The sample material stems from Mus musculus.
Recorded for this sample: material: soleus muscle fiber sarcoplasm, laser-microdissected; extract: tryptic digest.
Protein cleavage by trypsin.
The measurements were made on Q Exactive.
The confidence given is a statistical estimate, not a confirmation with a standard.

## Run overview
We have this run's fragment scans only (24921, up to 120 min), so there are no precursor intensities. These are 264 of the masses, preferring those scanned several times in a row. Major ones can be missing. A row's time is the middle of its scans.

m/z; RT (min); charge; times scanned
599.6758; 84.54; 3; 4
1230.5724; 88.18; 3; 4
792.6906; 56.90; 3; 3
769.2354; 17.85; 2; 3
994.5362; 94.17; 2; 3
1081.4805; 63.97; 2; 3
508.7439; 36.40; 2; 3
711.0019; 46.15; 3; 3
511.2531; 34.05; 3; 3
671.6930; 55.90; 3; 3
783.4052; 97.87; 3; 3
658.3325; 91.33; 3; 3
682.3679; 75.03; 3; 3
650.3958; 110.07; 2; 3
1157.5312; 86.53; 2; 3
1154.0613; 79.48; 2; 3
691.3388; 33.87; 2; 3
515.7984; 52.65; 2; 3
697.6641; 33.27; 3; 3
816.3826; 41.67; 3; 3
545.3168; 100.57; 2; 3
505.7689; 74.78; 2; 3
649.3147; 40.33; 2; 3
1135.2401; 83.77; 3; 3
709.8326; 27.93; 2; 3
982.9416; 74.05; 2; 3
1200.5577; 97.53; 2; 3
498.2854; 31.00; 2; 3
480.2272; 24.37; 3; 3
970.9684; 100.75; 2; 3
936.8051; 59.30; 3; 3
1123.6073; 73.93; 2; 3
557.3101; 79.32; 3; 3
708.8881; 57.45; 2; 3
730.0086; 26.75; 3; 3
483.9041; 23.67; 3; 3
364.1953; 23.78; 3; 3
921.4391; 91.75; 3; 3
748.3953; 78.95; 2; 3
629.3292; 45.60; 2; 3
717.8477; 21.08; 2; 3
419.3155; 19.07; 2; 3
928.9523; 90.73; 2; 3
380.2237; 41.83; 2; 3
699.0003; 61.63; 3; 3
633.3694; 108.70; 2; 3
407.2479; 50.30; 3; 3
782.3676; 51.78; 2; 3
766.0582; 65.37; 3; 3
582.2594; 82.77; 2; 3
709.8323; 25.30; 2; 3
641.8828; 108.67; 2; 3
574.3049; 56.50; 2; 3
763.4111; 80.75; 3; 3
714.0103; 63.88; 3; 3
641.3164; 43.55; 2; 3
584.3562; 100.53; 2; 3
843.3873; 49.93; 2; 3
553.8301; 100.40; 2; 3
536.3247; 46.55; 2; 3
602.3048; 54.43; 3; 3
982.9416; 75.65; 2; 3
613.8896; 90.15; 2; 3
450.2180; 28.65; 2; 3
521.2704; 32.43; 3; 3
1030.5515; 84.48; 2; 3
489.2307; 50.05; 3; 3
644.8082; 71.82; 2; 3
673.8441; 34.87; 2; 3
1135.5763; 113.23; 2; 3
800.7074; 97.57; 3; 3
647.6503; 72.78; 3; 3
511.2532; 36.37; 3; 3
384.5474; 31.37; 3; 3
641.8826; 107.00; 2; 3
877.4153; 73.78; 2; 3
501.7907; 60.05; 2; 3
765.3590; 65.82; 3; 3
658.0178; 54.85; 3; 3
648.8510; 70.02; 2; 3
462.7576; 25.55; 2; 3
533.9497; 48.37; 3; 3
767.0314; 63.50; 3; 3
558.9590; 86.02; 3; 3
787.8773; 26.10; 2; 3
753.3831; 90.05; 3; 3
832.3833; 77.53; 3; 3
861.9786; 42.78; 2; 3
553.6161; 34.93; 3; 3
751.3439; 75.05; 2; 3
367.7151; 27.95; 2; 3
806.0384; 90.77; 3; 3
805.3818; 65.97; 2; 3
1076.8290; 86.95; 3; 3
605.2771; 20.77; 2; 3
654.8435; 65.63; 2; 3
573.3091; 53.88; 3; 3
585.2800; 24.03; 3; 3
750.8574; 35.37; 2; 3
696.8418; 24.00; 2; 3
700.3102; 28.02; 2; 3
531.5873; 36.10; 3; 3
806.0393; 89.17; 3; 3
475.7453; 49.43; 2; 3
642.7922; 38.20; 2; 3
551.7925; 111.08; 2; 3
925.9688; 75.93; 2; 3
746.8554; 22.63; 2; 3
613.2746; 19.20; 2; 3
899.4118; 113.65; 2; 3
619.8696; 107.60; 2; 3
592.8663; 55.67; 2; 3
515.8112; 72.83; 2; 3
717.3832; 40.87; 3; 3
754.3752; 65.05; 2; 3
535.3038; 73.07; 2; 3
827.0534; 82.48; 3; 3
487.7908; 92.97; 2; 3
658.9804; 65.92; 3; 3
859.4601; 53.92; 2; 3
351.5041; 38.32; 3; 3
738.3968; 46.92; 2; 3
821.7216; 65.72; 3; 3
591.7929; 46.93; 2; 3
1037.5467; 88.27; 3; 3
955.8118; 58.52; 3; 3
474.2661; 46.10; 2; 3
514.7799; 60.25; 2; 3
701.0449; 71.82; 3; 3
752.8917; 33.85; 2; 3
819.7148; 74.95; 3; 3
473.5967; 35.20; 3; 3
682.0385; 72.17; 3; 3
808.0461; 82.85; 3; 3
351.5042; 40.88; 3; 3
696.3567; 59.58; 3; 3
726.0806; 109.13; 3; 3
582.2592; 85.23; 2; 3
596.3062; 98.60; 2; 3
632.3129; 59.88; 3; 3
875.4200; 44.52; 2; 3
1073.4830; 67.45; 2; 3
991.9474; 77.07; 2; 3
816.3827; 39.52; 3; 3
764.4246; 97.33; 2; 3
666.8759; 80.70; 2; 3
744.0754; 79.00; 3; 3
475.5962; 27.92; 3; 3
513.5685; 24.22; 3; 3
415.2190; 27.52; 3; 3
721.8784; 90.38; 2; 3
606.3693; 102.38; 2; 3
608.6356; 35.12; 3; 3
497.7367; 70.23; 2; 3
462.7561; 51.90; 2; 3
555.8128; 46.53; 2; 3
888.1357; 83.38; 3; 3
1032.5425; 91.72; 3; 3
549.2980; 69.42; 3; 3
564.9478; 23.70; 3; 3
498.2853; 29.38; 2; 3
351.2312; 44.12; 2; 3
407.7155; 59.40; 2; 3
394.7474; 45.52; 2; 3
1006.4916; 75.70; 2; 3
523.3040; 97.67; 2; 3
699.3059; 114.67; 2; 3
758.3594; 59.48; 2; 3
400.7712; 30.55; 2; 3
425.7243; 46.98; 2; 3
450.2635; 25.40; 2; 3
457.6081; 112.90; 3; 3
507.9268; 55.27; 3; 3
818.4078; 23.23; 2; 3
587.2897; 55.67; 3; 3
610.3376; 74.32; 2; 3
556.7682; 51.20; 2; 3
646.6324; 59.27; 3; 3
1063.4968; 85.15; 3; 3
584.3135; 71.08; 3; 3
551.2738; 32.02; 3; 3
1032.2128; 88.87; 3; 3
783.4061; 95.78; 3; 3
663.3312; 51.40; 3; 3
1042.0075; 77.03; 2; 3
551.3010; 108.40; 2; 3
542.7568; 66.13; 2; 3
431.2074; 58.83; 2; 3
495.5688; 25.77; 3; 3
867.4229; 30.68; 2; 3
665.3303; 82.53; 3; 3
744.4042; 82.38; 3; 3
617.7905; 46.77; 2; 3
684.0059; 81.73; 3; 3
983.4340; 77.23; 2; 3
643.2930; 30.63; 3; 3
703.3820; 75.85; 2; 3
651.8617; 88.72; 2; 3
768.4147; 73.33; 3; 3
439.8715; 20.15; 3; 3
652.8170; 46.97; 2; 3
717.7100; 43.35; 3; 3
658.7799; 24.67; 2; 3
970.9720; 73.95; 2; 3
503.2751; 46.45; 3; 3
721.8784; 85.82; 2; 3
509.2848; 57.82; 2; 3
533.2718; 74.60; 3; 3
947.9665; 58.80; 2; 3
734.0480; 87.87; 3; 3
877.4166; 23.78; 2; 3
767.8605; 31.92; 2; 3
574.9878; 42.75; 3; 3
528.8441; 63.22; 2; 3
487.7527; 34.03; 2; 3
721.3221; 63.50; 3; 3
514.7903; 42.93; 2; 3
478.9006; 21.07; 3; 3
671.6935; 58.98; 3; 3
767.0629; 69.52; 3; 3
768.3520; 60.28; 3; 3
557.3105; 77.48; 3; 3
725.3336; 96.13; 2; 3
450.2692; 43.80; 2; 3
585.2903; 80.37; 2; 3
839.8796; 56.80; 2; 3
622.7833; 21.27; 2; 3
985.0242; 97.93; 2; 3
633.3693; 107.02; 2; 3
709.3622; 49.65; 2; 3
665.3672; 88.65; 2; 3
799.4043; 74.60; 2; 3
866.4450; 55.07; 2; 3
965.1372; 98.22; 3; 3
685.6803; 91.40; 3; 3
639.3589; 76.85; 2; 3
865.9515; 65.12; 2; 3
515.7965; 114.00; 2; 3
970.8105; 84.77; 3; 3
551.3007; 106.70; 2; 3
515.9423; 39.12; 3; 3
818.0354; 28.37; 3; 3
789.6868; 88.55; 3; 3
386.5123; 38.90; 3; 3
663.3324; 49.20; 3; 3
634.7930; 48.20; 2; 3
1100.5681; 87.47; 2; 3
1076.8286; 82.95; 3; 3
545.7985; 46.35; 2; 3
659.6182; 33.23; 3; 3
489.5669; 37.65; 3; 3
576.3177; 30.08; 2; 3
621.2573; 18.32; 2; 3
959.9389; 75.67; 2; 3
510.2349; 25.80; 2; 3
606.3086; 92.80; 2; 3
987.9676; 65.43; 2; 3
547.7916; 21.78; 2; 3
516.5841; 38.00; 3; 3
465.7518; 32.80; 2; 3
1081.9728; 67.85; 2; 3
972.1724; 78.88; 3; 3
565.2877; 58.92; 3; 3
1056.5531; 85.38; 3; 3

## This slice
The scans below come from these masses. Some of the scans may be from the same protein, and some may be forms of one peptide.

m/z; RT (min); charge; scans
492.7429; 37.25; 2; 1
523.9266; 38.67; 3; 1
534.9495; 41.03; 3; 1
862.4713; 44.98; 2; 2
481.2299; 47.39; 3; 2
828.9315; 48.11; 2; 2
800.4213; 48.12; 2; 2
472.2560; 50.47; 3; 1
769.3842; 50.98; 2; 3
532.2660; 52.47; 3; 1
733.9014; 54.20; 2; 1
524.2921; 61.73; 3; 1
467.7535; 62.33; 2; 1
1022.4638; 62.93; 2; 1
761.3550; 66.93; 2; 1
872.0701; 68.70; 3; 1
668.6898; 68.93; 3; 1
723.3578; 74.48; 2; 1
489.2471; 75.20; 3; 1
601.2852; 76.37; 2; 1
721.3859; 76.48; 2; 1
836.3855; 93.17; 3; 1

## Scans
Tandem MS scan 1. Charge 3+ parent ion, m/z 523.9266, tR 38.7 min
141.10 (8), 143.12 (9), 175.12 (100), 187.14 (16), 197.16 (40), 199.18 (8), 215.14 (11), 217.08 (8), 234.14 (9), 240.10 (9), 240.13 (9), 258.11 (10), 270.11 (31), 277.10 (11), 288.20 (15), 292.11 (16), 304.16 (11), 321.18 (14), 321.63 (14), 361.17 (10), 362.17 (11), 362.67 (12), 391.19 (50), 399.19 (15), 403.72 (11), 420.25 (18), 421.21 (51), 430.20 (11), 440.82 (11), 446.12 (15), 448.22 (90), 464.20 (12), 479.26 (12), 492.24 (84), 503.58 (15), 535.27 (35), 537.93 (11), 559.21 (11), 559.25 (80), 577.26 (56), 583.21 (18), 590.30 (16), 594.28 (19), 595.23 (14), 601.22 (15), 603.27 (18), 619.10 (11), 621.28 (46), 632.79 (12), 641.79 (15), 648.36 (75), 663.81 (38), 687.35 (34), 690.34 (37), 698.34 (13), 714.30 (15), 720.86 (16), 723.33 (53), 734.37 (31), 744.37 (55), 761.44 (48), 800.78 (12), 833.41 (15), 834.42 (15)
Hits:
* KLAEQELIETSER with an aluminium ion in place of three protons (+23.958 Da) (unlocalised) - fairly high, 90%
Peak labels: 175.12 = y1 | 304.16 = y2 | 362.17 = b6 2+ | 391.19 = y3 | 448.22 = b4-H2O | 492.24 = y4 | 577.26 = b5-NH3 | 590.30 = b10 2+ | 594.28 = b5 | 603.27 = y5-H2O | 621.28 = y5 | 698.34 = b12 2+ | 723.33 = b6 | 734.37 = y6

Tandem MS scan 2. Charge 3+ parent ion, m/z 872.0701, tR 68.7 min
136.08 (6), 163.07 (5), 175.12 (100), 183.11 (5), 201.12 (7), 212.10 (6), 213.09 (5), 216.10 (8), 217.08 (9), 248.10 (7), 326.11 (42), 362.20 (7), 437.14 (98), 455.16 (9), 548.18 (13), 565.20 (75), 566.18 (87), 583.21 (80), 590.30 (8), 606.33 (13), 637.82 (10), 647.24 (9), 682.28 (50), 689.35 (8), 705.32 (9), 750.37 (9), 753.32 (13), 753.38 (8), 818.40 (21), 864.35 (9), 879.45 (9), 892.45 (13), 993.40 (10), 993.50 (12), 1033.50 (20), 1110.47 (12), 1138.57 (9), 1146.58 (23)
Hits:
* KKM[+15.9949]DADLSQLQTEVEEAVQEC[+47.9847]R - fairly high, 90%
Peak labels: 175.12 = y1 | 183.11 = int. LS-H2O | 201.12 = int. LS | 216.10 = int. SQ | 326.11 = y2 | 437.14 = y3-H2O | 455.16 = y3 | 565.20 = y4-H2O | 566.18 = y4-NH3 | 583.21 = y4 | 590.30 = b5 | 637.82 = b11 2+ | 682.28 = y5 | 705.32 = b6 | 753.32 = y6 | 818.40 = b7 | 864.35 = y7-H2O | 993.40 = y8-H2O | 1033.50 = b9 | 1110.47 = y9 | 1146.58 = b10

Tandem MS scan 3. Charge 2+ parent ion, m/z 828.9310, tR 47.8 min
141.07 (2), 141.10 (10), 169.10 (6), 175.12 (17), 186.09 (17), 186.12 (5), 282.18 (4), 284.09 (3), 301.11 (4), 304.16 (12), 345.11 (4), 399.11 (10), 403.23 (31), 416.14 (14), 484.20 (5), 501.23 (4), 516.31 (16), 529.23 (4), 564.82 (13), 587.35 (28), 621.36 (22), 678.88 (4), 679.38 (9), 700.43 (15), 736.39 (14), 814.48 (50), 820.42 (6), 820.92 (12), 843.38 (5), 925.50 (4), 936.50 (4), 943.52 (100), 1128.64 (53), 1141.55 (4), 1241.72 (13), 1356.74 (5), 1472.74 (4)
Hits:
* ANDDLK[+57.0215]ENIAIVER - fairly high, 90%
Peak labels: 175.12 = y1 | 186.09 = b2 | 284.09 = b3-NH3 | 301.11 = b3 | 304.16 = y2 | 345.11 = int. NDD | 399.11 = b4-NH3 | 403.23 = y3 | 416.14 = b4 | 501.23 = a5 | 516.31 = y4 | 529.23 = b5 | 564.82 = y9 2+ | 587.35 = y5 | 621.36 = y10 2+ | 678.88 = y11 2+ | 700.43 = y6 | 736.39 = y12 2+ | 814.48 = y7 | 820.42 = precursor-NH3 2+ | 843.38 = b7 | 925.50 = y8-H2O | 943.52 = y8 | 1128.64 = y9 | 1141.55 = b10 | 1241.72 = y10 | 1356.74 = y11

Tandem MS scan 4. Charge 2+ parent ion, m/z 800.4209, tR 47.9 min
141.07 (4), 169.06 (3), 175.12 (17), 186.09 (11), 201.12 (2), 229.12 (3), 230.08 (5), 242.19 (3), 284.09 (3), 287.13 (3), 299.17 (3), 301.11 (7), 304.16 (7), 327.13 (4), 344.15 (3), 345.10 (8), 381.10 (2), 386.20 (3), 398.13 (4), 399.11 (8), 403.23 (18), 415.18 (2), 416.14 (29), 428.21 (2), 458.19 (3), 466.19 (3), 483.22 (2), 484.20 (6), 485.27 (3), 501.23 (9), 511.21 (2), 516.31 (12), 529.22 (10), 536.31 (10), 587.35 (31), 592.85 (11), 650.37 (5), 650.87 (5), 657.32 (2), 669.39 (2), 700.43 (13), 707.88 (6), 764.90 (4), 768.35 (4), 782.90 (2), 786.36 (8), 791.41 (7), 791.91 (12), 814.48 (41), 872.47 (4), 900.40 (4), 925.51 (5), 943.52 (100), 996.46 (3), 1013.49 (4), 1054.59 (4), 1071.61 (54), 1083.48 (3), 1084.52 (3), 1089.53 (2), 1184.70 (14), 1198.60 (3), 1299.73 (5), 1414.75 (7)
Relative to scan 3, the neutral mass is about 57.02 Da lighter. Recurring here: scan 3's y1, y2, y3, y4, y5, y6, y7 and y8. Moved by the same mass, divided by the ion's charge: that scan's b7 to 786.36, b10 to 1084.52, y9 to 1071.61, y9 2+ to 536.31, y10 to 1184.70.
Hits:
* ANDDLKENIAIVER - high, 99%
Peak labels: 169.06 = b2-NH3 | 175.12 = y1 | 186.09 = b2 | 201.12 = int. DL-CO | 229.12 = int. DL | 230.08 = int. ND | 242.19 = int. LK | 284.09 = b3-NH3 | 287.13 = y2-NH3 | 299.17 = int. NIA | 301.11 = b3 | 304.16 = y2 | 344.15 = int. DDL | 345.10 = int. NDD | 386.20 = y3-NH3 | 398.13 = b4-H2O | 399.11 = b4-NH3 | 403.23 = y3 | 416.14 = b4 | 428.21 = int. ENIA | 458.19 = int. NDDL | 485.27 = int. LKEN | 501.23 = a5 | 511.21 = b5-H2O | 516.31 = y4 | 529.22 = b5 | 536.31 = y9 2+ | 587.35 = y5 | 592.85 = y10 2+ | 650.37 = y11 2+ | 650.87 = y11 2+ iso1 | 657.32 = b6 | 700.43 = y6 | 707.88 = y12 2+ | 764.90 = y13 2+ | 768.35 = b7-H2O | 786.36 = b7 | 791.41 = precursor-H2O 2+ | 791.91 = precursor-NH3 2+ | 814.48 = y7 | 900.40 = b8 | 925.51 = y8-H2O | 943.52 = y8 | 996.46 = b9-NH3 | 1013.49 = b9 | 1054.59 = y9-NH3 | 1071.61 = y9 | 1084.52 = b10 | 1184.70 = y10 | 1299.73 = y11 | 1414.75 = y12

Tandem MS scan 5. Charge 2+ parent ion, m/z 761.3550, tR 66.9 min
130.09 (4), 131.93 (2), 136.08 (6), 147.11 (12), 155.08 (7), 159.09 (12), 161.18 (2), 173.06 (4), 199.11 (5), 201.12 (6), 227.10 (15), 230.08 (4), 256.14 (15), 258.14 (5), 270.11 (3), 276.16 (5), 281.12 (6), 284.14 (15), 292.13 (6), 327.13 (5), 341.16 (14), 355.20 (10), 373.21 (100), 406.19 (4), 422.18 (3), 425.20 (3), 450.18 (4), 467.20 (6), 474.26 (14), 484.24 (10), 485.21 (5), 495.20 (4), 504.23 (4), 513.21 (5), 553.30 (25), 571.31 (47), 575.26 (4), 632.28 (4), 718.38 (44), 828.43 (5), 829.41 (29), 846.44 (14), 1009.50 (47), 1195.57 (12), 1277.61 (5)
Hits:
* GDGPWYQFPTPEK - high, 99%
Peak labels: 130.09 = y1-NH3 | 136.08 = Y immonium | 147.11 = y1 | 155.08 = int. GP | 159.09 = W immonium | 173.06 = b2 | 199.11 = int. PT | 227.10 = int. PE | 230.08 = b3 | 256.14 = int. PW-CO | 258.14 = y2-H2O | 270.11 = int. DGP | 276.16 = y2 | 284.14 = int. PW | 292.13 = int. YQ | 327.13 = b4 | 341.16 = int. GPW | 355.20 = y3-H2O | 373.21 = y3 | 425.20 = int. PTPE | 474.26 = y4 | 485.21 = a5 | 495.20 = b5-H2O | 513.21 = b5 | 553.30 = y5-H2O | 571.31 = y5 | 575.26 = int. PWYQ | 718.38 = y6 | 828.43 = y7-H2O | 829.41 = y7-NH3 | 846.44 = y7 | 1009.50 = y8 | 1195.57 = y9

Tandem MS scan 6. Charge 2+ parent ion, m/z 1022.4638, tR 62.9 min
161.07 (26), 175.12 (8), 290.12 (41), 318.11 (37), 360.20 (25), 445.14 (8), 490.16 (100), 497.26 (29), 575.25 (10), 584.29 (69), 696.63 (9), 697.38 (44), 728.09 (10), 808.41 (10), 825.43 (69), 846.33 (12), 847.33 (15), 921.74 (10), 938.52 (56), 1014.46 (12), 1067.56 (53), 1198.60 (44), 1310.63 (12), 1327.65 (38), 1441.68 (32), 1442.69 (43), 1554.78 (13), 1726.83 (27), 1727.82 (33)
Hits:
* [+57.0215]-MEGDLNEMEIQLSHANR - low, 60%
* ME[+57.0215]GDLNEMEIQLSHANR - very low, 5%
* M[+57.0215]EGDLNEMEIQLSHANR - very low, 5%
* something unlisted - very low, 30%
Peak labels under the best match: 161.07 = a1 | 175.12 = y1 | 290.12 = a2 | 318.11 = b2 | 360.20 = y3 | 490.16 = b4 | 497.26 = y4 | 584.29 = y5 | 697.38 = y6 | 808.41 = y7-NH3 | 825.43 = y7 | 846.33 = b7 | 938.52 = y8 | 1067.56 = y9 | 1198.60 = y10 | 1327.65 = y11 | 1441.68 = y12 | 1442.69 = y12 iso1 | 1554.78 = y13

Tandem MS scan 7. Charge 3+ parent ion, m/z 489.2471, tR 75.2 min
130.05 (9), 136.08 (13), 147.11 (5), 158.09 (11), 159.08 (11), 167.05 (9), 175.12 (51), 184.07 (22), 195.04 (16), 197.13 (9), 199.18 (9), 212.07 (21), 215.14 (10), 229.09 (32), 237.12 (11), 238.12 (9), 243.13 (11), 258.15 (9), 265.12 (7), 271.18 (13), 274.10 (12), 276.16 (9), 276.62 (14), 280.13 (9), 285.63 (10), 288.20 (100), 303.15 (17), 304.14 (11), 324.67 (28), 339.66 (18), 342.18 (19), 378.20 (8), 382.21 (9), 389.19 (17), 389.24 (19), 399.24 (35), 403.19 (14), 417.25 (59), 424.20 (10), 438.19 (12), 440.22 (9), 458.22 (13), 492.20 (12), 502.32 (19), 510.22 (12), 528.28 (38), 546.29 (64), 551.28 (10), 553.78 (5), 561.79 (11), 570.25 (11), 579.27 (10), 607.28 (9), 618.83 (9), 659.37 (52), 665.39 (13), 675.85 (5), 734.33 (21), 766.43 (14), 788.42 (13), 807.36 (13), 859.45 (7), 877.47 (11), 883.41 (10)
Hits: unidentified

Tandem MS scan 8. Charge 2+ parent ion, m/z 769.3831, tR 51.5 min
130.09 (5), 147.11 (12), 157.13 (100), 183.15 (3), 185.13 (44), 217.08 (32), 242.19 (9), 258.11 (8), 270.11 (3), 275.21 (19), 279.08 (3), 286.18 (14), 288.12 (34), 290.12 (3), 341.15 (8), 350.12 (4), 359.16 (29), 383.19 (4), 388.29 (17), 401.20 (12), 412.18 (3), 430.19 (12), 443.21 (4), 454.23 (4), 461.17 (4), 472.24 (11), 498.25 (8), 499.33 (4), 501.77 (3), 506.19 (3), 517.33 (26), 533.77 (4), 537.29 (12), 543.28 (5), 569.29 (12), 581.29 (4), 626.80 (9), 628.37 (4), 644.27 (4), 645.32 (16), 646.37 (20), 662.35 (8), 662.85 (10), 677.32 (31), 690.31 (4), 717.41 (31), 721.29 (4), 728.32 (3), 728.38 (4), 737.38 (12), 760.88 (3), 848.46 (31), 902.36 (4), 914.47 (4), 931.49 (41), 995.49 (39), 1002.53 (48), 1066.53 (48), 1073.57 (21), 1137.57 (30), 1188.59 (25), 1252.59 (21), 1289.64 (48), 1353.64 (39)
Hits:
* AITDAAM[+15.9949]MAEELKK - high, 99%
Peak labels: 130.09 = y1-NH3 | 147.11 = y1 | 157.13 = a2 | 185.13 = b2 | 217.08 = int. TD | 242.19 = int. LK | 258.11 = int. DAA | 270.11 = int. TDA-H2O | 275.21 = y2 | 279.08 = int. M[+15.9949]M | 286.18 = b3 | 288.12 = int. TDA | 290.12 = int. AAM[+15.9949] | 350.12 = int. AM[+15.9949]M | 359.16 = int. TDAA | 383.19 = b4-H2O | 388.29 = y3 | 401.20 = b4 | 443.21 = int. AEEL | 454.23 = b5-H2O | 461.17 = int. MAEE | 472.24 = b5 | 498.25 = y8 2+ | 499.33 = y4-H2O | 501.77 = y9-CH4SO 2+ | 517.33 = y4 | 533.77 = y9 2+ | 537.29 = y10-CH4SO 2+ | 543.28 = b6 | 569.29 = y10 2+ | 626.80 = y11 2+ | 628.37 = y5-H2O | 645.32 = y12-CH4SO 2+ | 646.37 = y5 | 677.32 = y12 2+ | 690.31 = b7 | 717.41 = y6 | 737.38 = precursor-CH4SO 2+ | 848.46 = y7 | 931.49 = y8-CH4SO | 995.49 = y8 | 1002.53 = y9-CH4SO | 1066.53 = y9 | 1073.57 = y10-CH4SO | 1137.57 = y10 | 1188.59 = y11-CH4SO | 1252.59 = y11 | 1289.64 = y12-CH4SO | 1353.64 = y12

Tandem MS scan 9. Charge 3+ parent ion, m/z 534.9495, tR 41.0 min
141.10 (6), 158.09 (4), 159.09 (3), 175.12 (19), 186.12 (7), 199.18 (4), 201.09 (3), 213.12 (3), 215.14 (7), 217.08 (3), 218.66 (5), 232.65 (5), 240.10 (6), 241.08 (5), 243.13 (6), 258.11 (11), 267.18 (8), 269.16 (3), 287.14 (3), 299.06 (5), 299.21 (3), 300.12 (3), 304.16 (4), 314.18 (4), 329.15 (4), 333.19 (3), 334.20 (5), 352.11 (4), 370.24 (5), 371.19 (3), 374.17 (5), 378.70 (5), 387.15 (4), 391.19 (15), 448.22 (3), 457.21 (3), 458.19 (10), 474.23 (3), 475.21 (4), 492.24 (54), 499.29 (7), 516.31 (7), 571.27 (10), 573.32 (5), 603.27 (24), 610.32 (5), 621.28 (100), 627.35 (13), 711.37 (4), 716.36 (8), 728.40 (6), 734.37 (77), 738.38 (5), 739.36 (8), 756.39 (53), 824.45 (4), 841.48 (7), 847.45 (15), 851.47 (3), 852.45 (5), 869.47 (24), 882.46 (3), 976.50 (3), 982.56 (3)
Relative to scan 1, this peptide measures about 33.07 Da heavier. Shared peaks include scan 1's y1, y2, y3, y4, y5 and y6. Moved by the same mass, divided by the ion's charge: that scan's b5 to 627.35, b6 to 756.39, b6 2+ to 378.70.
Hits:
* [+57.0215]-KLAEQELIETSER - fairly high, 85%
* something unlisted - very low, 15%
Peak labels: 141.10 = b2-H2O 2+ | 158.09 = y1-NH3 | 175.12 = y1 | 186.12 = b1 | 201.09 = int. AE | 215.14 = int. EL-CO | 217.08 = int. SE | 240.10 = int. EQ-H2O | 243.13 = int. EL | 258.11 = int. EQ | 287.14 = y2-NH3 | 299.21 = b2 | 304.16 = y2 | 314.18 = b5 2+ | 329.15 = int. AEQ | 370.24 = b3 | 371.19 = int. QEL | 374.17 = y3-NH3 | 378.70 = b6 2+ | 387.15 = int. EQE | 391.19 = y3 | 458.19 = int. AEQE | 474.23 = y4-H2O | 475.21 = y4-NH3 | 492.24 = y4 | 499.29 = b4 | 603.27 = y5-H2O | 610.32 = b5-NH3 | 621.28 = y5 | 627.35 = b5 | 716.36 = y6-H2O | 728.40 = a6 | 734.37 = y6 | 738.38 = b6-H2O | 739.36 = b6-NH3 | 756.39 = b6 | 841.48 = a7 | 847.45 = y7 | 851.47 = b7-H2O | 852.45 = b7-NH3 | 869.47 = b7 | 976.50 = y8 | 982.56 = b8

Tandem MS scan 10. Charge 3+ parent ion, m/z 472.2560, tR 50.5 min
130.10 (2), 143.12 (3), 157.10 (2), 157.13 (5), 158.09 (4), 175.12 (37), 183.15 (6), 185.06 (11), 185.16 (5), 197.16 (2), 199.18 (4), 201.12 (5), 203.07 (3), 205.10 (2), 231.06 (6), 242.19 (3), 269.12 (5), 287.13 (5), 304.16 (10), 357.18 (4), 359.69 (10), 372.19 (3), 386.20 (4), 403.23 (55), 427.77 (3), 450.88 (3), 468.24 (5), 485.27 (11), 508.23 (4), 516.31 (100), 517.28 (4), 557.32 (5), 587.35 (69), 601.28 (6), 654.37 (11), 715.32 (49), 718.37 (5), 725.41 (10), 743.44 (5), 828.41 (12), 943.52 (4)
Against scan 4, the neutral mass is about 185.08 Da lighter. Shared peaks include scan 4's y1, y2, y3, y4, y5 and y8. Moved by the same mass: scan 4's b4 to 231.06 (b2 here), b7 to 601.28 (b5 here), b8 to 715.32 (b6 here), b9 to 828.41 (b7 here).
Hits:
* DDLKENIAIVER - high, 99%
Peak labels: 158.09 = y1-NH3 | 175.12 = y1 | 203.07 = a2 | 231.06 = b2 | 242.19 = int. LK | 287.13 = y2-NH3 | 304.16 = y2 | 357.18 = int. ENI | 372.19 = int. KEN | 386.20 = y3-NH3 | 403.23 = y3 | 485.27 = int. LKEN | 516.31 = y4 | 587.35 = y5 | 601.28 = b5 | 715.32 = b6 | 828.41 = b7 | 943.52 = y8

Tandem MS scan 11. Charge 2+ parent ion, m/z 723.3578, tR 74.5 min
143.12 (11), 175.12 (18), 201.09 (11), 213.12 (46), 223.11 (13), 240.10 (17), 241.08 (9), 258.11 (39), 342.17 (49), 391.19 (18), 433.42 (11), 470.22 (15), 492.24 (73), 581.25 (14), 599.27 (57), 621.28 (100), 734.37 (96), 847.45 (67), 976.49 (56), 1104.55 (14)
Compared with scan 9, this peptide measures about 157.13 Da lighter. The peaks in common include scan 9's y1, y3, y4, y5, y6, y7 and y8. Moved by the same mass: scan 9's b3 to 213.12 (b2 here), b4 to 342.17 (b3 here), b5 to 470.22 (b4 here), b6 to 599.27 (b5 here).
Hits:
* [+27.9949]-LAEQELIETSER - fairly high, 90%
Peak labels: 175.12 = y1 | 201.09 = int. AE | 213.12 = b2 | 240.10 = int. EQ-H2O | 258.11 = int. EQ | 342.17 = b3 | 391.19 = y3 | 470.22 = b4 | 492.24 = y4 | 581.25 = b5-H2O | 599.27 = b5 | 621.28 = y5 | 734.37 = y6 | 847.45 = y7 | 976.49 = y8 | 1104.55 = y9

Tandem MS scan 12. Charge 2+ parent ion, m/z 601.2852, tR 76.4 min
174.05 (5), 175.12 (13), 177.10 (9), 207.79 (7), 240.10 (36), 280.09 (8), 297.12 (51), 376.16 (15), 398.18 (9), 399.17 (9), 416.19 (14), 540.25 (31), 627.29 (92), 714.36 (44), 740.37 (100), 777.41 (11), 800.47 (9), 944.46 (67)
Hits:
* EQGFLSYW[+15.9949]R - medium, 75%
* something unlisted - very low, 25%
Peak labels: 175.12 = y1 | 240.10 = b2-H2O | 297.12 = b3-H2O | 540.25 = y3 | 627.29 = y4 | 740.37 = y5 | 944.46 = y7

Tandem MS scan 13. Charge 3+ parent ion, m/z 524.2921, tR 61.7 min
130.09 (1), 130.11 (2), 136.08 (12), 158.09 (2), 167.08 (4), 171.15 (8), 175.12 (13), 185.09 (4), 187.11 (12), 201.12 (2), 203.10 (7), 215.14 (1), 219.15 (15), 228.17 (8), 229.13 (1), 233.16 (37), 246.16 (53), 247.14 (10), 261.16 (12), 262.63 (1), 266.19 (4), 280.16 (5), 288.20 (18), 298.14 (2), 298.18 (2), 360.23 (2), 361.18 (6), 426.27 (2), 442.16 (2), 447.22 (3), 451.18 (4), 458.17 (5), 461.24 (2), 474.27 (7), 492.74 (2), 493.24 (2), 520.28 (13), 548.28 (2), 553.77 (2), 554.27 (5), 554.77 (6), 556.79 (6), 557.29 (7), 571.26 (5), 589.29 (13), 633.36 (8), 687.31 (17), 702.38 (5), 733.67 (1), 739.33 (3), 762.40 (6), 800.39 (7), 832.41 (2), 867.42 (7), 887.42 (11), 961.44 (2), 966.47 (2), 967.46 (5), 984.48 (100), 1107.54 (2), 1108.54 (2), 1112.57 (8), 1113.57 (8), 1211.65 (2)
Hits:
* LFVVKPSLYYDAR - high, 99%
Peak labels: 136.08 = Y immonium | 158.09 = y1-NH3 | 167.08 = int. PS-H2O | 175.12 = y1 | 185.09 = int. PS | 201.12 = int. SL | 219.15 = int. FV-CO | 228.17 = int. VK | 229.13 = y2-NH3 | 233.16 = a2 | 246.16 = y2 | 247.14 = int. FV | 261.16 = b2 | 262.63 = y4 2+ | 280.16 = int. PSL-H2O | 298.18 = int. PSL | 360.23 = b3 | 361.18 = y3 | 426.27 = int. KPSL | 442.16 = int. YYD | 461.24 = int. PSLY | 492.74 = y8 2+ | 493.24 = y8 2+ iso1 | 548.28 = y9-NH3 2+ | 556.79 = y9 2+ | 557.29 = y9 2+ iso1 | 687.31 = y5 | 739.33 = int. PSLYYD | 800.39 = y6 | 887.42 = y7 | 966.47 = y8-H2O | 984.48 = y8 | 1112.57 = y9 | 1113.57 = y9 iso1 | 1211.65 = y10

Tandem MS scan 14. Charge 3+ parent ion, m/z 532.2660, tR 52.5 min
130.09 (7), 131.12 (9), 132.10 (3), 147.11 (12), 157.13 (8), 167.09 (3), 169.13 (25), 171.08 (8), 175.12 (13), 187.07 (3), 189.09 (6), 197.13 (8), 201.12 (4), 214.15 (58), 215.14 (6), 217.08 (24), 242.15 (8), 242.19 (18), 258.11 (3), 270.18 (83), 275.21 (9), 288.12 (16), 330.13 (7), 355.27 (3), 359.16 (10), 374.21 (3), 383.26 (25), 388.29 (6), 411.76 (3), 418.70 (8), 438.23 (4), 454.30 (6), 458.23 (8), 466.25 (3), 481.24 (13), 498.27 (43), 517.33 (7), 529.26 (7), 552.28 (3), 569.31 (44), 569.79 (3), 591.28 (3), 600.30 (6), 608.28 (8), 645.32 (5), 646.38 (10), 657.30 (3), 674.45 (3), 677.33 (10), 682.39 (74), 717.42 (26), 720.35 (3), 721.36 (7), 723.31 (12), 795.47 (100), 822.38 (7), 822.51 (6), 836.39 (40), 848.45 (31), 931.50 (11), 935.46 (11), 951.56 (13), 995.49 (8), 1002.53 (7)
Compared with scan 8, the neutral mass is about 57.02 Da heavier. Shared peaks include that scan's y2, y3, y4, y5, y6, y7, y8 and y12 2+. Shifted by that mass: scan 8's b2 to 242.15, b4 to 458.23, b5 to 529.26, b6 to 600.30.
Hits:
* [+57.0215]-AITDAAM[+15.9949]MAEELKK - medium, 70%
* something unlisted - very low, 30%
Peak labels: 130.09 = y1-NH3 | 147.11 = y1 | 214.15 = a2 | 242.15 = b2 | 258.11 = int. DAA | 275.21 = y2 | 288.12 = int. TDA | 330.13 = int. AEE | 359.16 = int. TDAA | 388.29 = y3 | 458.23 = b4 | 517.33 = y4 | 529.26 = b5 | 600.30 = b6 | 645.32 = y12-CH4SO 2+ | 646.38 = y5 | 677.33 = y12 2+ | 717.42 = y6 | 848.45 = y7 | 931.50 = y8-CH4SO | 995.49 = y8 | 1002.53 = y9-CH4SO

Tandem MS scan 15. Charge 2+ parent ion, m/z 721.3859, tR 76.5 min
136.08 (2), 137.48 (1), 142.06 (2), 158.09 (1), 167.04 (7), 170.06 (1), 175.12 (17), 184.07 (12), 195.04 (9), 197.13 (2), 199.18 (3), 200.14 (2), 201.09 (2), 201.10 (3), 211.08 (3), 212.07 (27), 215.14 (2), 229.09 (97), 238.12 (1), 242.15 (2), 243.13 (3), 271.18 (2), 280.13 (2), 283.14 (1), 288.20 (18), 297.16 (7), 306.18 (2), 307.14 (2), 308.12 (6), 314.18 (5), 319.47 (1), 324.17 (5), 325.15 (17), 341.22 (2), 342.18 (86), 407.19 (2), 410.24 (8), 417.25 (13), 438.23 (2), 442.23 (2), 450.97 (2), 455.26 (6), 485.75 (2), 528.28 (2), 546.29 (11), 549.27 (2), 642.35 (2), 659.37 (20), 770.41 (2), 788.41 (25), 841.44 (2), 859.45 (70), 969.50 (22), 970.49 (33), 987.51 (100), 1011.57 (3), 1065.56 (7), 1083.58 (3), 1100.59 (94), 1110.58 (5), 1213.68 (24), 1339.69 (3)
Hits:
* NNLLQAELEELR - high, 99%
Peak labels: 158.09 = y1-NH3 | 175.12 = y1 | 201.09 = int. AE | 201.10 = a2 | 211.08 = b2-H2O | 212.07 = b2-NH3 | 215.14 = int. EL-CO | 229.09 = b2 | 242.15 = int. LQ | 243.13 = int. EL | 271.18 = y2-NH3 | 288.20 = y2 | 314.18 = a3 | 324.17 = b3-H2O | 325.15 = b3-NH3 | 341.22 = int. NLL | 342.18 = b3 | 417.25 = y3 | 438.23 = b4-NH3 | 442.23 = int. LQAE | 455.26 = b4 | 528.28 = y4-H2O | 546.29 = y4 | 642.35 = y5-NH3 | 659.37 = y5 | 770.41 = y6-H2O | 788.41 = y6 | 841.44 = y7-H2O | 859.45 = y7 | 969.50 = y8-H2O | 970.49 = y8-NH3 | 987.51 = y8 | 1100.59 = y9 | 1213.68 = y10

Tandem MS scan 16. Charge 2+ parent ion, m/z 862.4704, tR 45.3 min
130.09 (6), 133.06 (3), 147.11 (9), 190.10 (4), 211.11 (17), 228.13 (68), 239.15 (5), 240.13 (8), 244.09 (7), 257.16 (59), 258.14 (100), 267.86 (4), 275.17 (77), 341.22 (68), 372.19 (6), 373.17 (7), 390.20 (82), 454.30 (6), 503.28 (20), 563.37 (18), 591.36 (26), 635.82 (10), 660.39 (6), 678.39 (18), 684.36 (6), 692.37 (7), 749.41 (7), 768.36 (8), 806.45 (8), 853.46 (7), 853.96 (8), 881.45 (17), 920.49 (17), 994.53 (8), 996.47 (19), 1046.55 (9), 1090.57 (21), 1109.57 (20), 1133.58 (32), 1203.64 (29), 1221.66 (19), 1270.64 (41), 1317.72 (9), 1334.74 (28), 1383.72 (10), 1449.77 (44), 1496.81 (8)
Hits:
* VQLLHSQNTSLIN[+0.9840]QK - high, 99%
Peak labels: 130.09 = y1-NH3 | 147.11 = y1 | 211.11 = b2-NH3 | 228.13 = b2 | 244.09 = int. N[+0.9840]Q | 257.16 = y2-H2O | 258.14 = y2-NH3 | 275.17 = y2 | 341.22 = b3 | 372.19 = y3-H2O | 373.17 = y3-NH3 | 390.20 = y3 | 454.30 = b4 | 503.28 = y4 | 563.37 = a5 | 591.36 = b5 | 635.82 = y11 2+ | 660.39 = b6-H2O | 678.39 = b6 | 692.37 = y12 2+ | 806.45 = b7 | 853.46 = precursor-H2O 2+ | 853.96 = precursor-NH3 2+ | 920.49 = b8 | 1046.55 = y9 | 1090.57 = b10-H2O | 1133.58 = y10 | 1203.64 = b11-H2O | 1221.66 = b11 | 1270.64 = y11 | 1317.72 = b12-NH3 | 1334.74 = b12 | 1383.72 = y12 | 1449.77 = b13 | 1496.81 = y13

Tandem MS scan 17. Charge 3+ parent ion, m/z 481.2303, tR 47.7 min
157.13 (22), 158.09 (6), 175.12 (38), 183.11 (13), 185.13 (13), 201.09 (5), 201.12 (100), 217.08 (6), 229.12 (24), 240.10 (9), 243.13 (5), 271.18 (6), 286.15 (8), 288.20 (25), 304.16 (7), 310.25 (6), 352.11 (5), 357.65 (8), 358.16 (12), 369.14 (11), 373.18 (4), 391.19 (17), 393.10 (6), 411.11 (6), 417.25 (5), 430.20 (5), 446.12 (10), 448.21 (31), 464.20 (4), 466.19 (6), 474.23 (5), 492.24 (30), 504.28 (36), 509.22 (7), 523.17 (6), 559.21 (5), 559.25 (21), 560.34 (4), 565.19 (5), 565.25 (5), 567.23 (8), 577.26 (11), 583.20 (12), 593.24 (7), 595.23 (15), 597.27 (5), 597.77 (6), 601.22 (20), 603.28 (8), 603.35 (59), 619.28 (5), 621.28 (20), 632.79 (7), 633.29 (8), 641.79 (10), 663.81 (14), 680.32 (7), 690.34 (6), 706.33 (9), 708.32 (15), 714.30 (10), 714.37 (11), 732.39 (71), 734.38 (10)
Compared with scan 1, the neutral mass is about 128.09 Da lighter. Shared peaks include that scan's y1, y2, y3, y4 and y5. Shifted by that mass: that scan's b6 to 595.23 (b5 here).
Hits:
* LAEQELIETSER + an aluminium ion in place of three protons (+23.958 Da) (site open) - fairly high, 90%
Peak labels: 157.13 = a2 | 158.09 = y1-NH3 | 175.12 = y1 | 185.13 = b2 | 286.15 = y2-H2O | 304.16 = y2 | 373.18 = y3-H2O | 391.19 = y3 | 393.10 = int. EQE[+23.9581]-H2O | 411.11 = int. EQE[+23.9581] | 474.23 = y4-H2O | 492.24 = y4 | 509.22 = int. E[+23.9581]LIE | 567.23 = a5 | 595.23 = b5 | 603.28 = y5-H2O | 621.28 = y5 | 680.32 = a6 | 708.32 = b6

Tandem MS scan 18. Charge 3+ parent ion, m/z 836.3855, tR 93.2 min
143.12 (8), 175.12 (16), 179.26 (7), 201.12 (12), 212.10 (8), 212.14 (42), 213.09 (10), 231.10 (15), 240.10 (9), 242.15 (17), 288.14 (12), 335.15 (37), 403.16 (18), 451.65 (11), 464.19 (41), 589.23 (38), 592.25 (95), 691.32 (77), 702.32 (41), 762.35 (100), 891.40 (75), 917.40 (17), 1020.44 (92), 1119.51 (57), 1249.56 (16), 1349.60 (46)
Hits:
* K[+27.9949]MDADLSQLQTEVEEAVQEC[+57.0215]R - low, 55%
* [+27.9949]-KMDADLSQLQTEVEEAVQEC[+57.0215]R - very low, 30%
Peak labels under the best match: 175.12 = y1 | 201.12 = int. LS | 213.09 = int. TE-H2O | 231.10 = int. TE | 242.15 = int. QL | 288.14 = b2 | 335.15 = y2 | 403.16 = b3 | 464.19 = y3 | 589.23 = b5 | 592.25 = y4 | 691.32 = y5 | 702.32 = b6 | 762.35 = y6 | 891.40 = y7 | 917.40 = b8 | 1020.44 = y8 | 1119.51 = y9 | 1349.60 = y11

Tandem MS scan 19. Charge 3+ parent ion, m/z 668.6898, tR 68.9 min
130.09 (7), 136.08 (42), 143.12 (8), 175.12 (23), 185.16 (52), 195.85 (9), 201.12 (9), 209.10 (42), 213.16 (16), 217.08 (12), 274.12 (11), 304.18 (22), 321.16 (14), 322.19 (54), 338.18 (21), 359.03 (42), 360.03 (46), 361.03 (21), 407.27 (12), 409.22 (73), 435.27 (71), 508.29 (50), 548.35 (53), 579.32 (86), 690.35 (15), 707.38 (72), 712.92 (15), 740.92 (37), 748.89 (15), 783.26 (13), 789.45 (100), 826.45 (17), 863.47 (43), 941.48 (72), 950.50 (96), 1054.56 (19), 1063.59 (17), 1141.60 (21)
Hits:
* HALIIYDDLSK[+27.9949]QAVAYR - fairly high, 90%
Peak labels: 136.08 = Y immonium | 175.12 = y1 | 201.12 = int. LS | 209.10 = b2 | 304.18 = b3-H2O | 321.16 = y2-NH3 | 322.19 = b3 | 338.18 = y2 | 407.27 = a4 | 409.22 = y3 | 435.27 = b4 | 508.29 = y4 | 548.35 = b5 | 579.32 = y5 | 690.35 = y6-NH3 | 707.38 = y6 | 748.89 = b13 2+ | 826.45 = b7 | 863.47 = y7 | 941.48 = b8 | 950.50 = y8 | 1054.56 = b9 | 1063.59 = y9

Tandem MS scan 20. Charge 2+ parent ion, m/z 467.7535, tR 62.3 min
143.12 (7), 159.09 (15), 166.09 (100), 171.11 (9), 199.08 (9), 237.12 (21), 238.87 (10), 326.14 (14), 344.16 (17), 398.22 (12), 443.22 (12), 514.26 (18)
Hits:
* VASGQALAAF - high, 99%
Peak labels: 143.12 = a2 | 166.09 = y1 | 171.11 = b2 | 237.12 = y2 | 344.16 = int. ASGQ | 443.22 = b5 | 514.26 = b6

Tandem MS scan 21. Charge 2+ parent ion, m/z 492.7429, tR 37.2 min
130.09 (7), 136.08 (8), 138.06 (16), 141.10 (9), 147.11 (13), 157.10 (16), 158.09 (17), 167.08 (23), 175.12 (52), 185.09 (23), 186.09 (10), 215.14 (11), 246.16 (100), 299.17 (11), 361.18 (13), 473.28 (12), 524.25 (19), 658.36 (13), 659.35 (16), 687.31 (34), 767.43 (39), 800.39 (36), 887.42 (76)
Against scan 13, this peptide measures about 586.38 Da lighter. The peaks in common include scan 13's y1, y2, y3, y5, y6 and y7.
Hits:
* PSLYYDAR - high, 99%
Peak labels: 136.08 = Y immonium | 157.10 = a2 | 158.09 = y1-NH3 | 167.08 = b2-H2O | 175.12 = y1 | 185.09 = b2 | 246.16 = y2 | 361.18 = y3 | 524.25 = y4 | 687.31 = y5 | 800.39 = y6 | 887.42 = y7

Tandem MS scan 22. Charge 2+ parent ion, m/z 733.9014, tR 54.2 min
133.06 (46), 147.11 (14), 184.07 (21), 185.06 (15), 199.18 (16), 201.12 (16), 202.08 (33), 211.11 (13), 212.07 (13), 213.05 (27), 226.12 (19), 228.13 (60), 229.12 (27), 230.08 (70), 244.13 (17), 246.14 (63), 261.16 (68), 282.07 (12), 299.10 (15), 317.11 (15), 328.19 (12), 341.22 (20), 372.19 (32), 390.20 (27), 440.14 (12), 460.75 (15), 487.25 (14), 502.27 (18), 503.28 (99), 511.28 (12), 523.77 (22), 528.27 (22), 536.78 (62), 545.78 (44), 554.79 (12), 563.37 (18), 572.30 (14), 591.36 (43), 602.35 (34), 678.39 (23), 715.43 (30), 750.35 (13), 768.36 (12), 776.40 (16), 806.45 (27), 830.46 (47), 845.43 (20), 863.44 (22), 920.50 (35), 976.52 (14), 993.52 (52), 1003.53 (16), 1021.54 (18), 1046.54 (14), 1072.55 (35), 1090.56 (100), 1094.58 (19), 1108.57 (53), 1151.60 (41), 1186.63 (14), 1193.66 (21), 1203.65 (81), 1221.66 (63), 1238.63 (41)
Relative to scan 16, the neutral mass is about 257.14 Da lighter. Shared peaks include scan 16's b2, b3, b5, b6, b7, b8 and b11. Moved by the same mass: scan 16's y3 to 133.06 (y1 here), y4 to 246.14 (y2 here).
Hits:
* VQLLHSQNTSLIN - high, 99%
Peak labels: 133.06 = y1 | 201.12 = int. SL | 211.11 = b2-NH3 | 228.13 = b2 | 229.12 = y2-NH3 | 246.14 = y2 | 341.22 = b3 | 460.75 = b8 2+ | 502.27 = b9-H2O 2+ | 511.28 = b9 2+ | 545.78 = b10-H2O 2+ | 554.79 = b10 2+ | 563.37 = a5 | 591.36 = b5 | 678.39 = b6 | 806.45 = b7 | 920.50 = b8 | 1003.53 = b9-H2O | 1021.54 = b9 | 1090.56 = b10-H2O | 1108.57 = b10 | 1193.66 = a11 | 1203.65 = b11-H2O | 1221.66 = b11

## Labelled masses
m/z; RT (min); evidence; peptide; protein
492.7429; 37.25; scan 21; PSLYYDAR; Ndufb5
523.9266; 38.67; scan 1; KLAEQELIETSER, carrying an aluminium ion in place of three protons (+23.958 Da) at an undetermined site; Myh7 (or a close relative)
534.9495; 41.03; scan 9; [+57.0215]-KLAEQELIETSER; Myh7 (or a close relative)
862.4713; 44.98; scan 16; VQLLHSQNTSLIN[+0.9840]QK; Myh7 (or a close relative)
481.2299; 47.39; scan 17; LAEQELIETSER and an aluminium ion in place of three protons (+23.958 Da), position not fixed by the fragments; Myh7 (or a close relative)
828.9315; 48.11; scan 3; ANDDLK[+57.0215]ENIAIVER; Myh7 (or a close relative)
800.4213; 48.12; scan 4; ANDDLKENIAIVER; Myh7 (or a close relative)
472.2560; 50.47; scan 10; DDLKENIAIVER; Myh7 (or a close relative)
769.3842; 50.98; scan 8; AITDAAM[+15.9949]MAEELKK; Myh7 (or a close relative)
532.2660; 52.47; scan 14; [+57.0215]-AITDAAM[+15.9949]MAEELKK (uncertain); Myh7 (or a close relative), if the peptide is right
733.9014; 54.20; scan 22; VQLLHSQNTSLIN; Myh7 (or a close relative)
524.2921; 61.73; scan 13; LFVVKPSLYYDAR; Ndufb5
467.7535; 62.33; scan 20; VASGQALAAF; Acadvl
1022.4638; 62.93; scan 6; [+57.0215]-MEGDLNEMEIQLSHANR (uncertain); Myh7, if the peptide is right
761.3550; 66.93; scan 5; GDGPWYQFPTPEK; Ndufb5
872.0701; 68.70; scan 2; KKM[+15.9949]DADLSQLQTEVEEAVQEC[+47.9847]R; Myh7
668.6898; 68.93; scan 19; HALIIYDDLSK[+27.9949]QAVAYR; Atp5f1a
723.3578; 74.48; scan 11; [+27.9949]-LAEQELIETSER; Myh7 (or a close relative)
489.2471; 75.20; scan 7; unknown; -
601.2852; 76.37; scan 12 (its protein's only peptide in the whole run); EQGFLSYW[+15.9949]R (uncertain); Slc25a31, if the peptide is right (rests on one peptide)
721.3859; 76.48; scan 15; NNLLQAELEELR; Myh7 (or a close relative)
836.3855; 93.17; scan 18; K[+27.9949]MDADLSQLQTEVEEAVQEC[+57.0215]R (site uncertain); Myh7

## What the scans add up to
- Scans 1, 2, 3, 4, 8, 9, 10, 11, 15, 16, 17, 18 and 22: 10 peptides of Myosin-7 (Myh7, Q91Z83). These scans cover residues 1663-1676, 1678-1689, 1700-1749 and 1758-1771 of its 1935 residues. 8 of the peptides could also come from a close relative. Scans 6 and 14 may belong here too.
- Scans 5, 13 and 21: 3 peptides of NADH dehydrogenase [ubiquinone] 1 beta subcomplex subunit 5, mitochondrial (Ndufb5, Q9CQH3). These scans cover residues 54-66 and 164-176 of its 189 residues.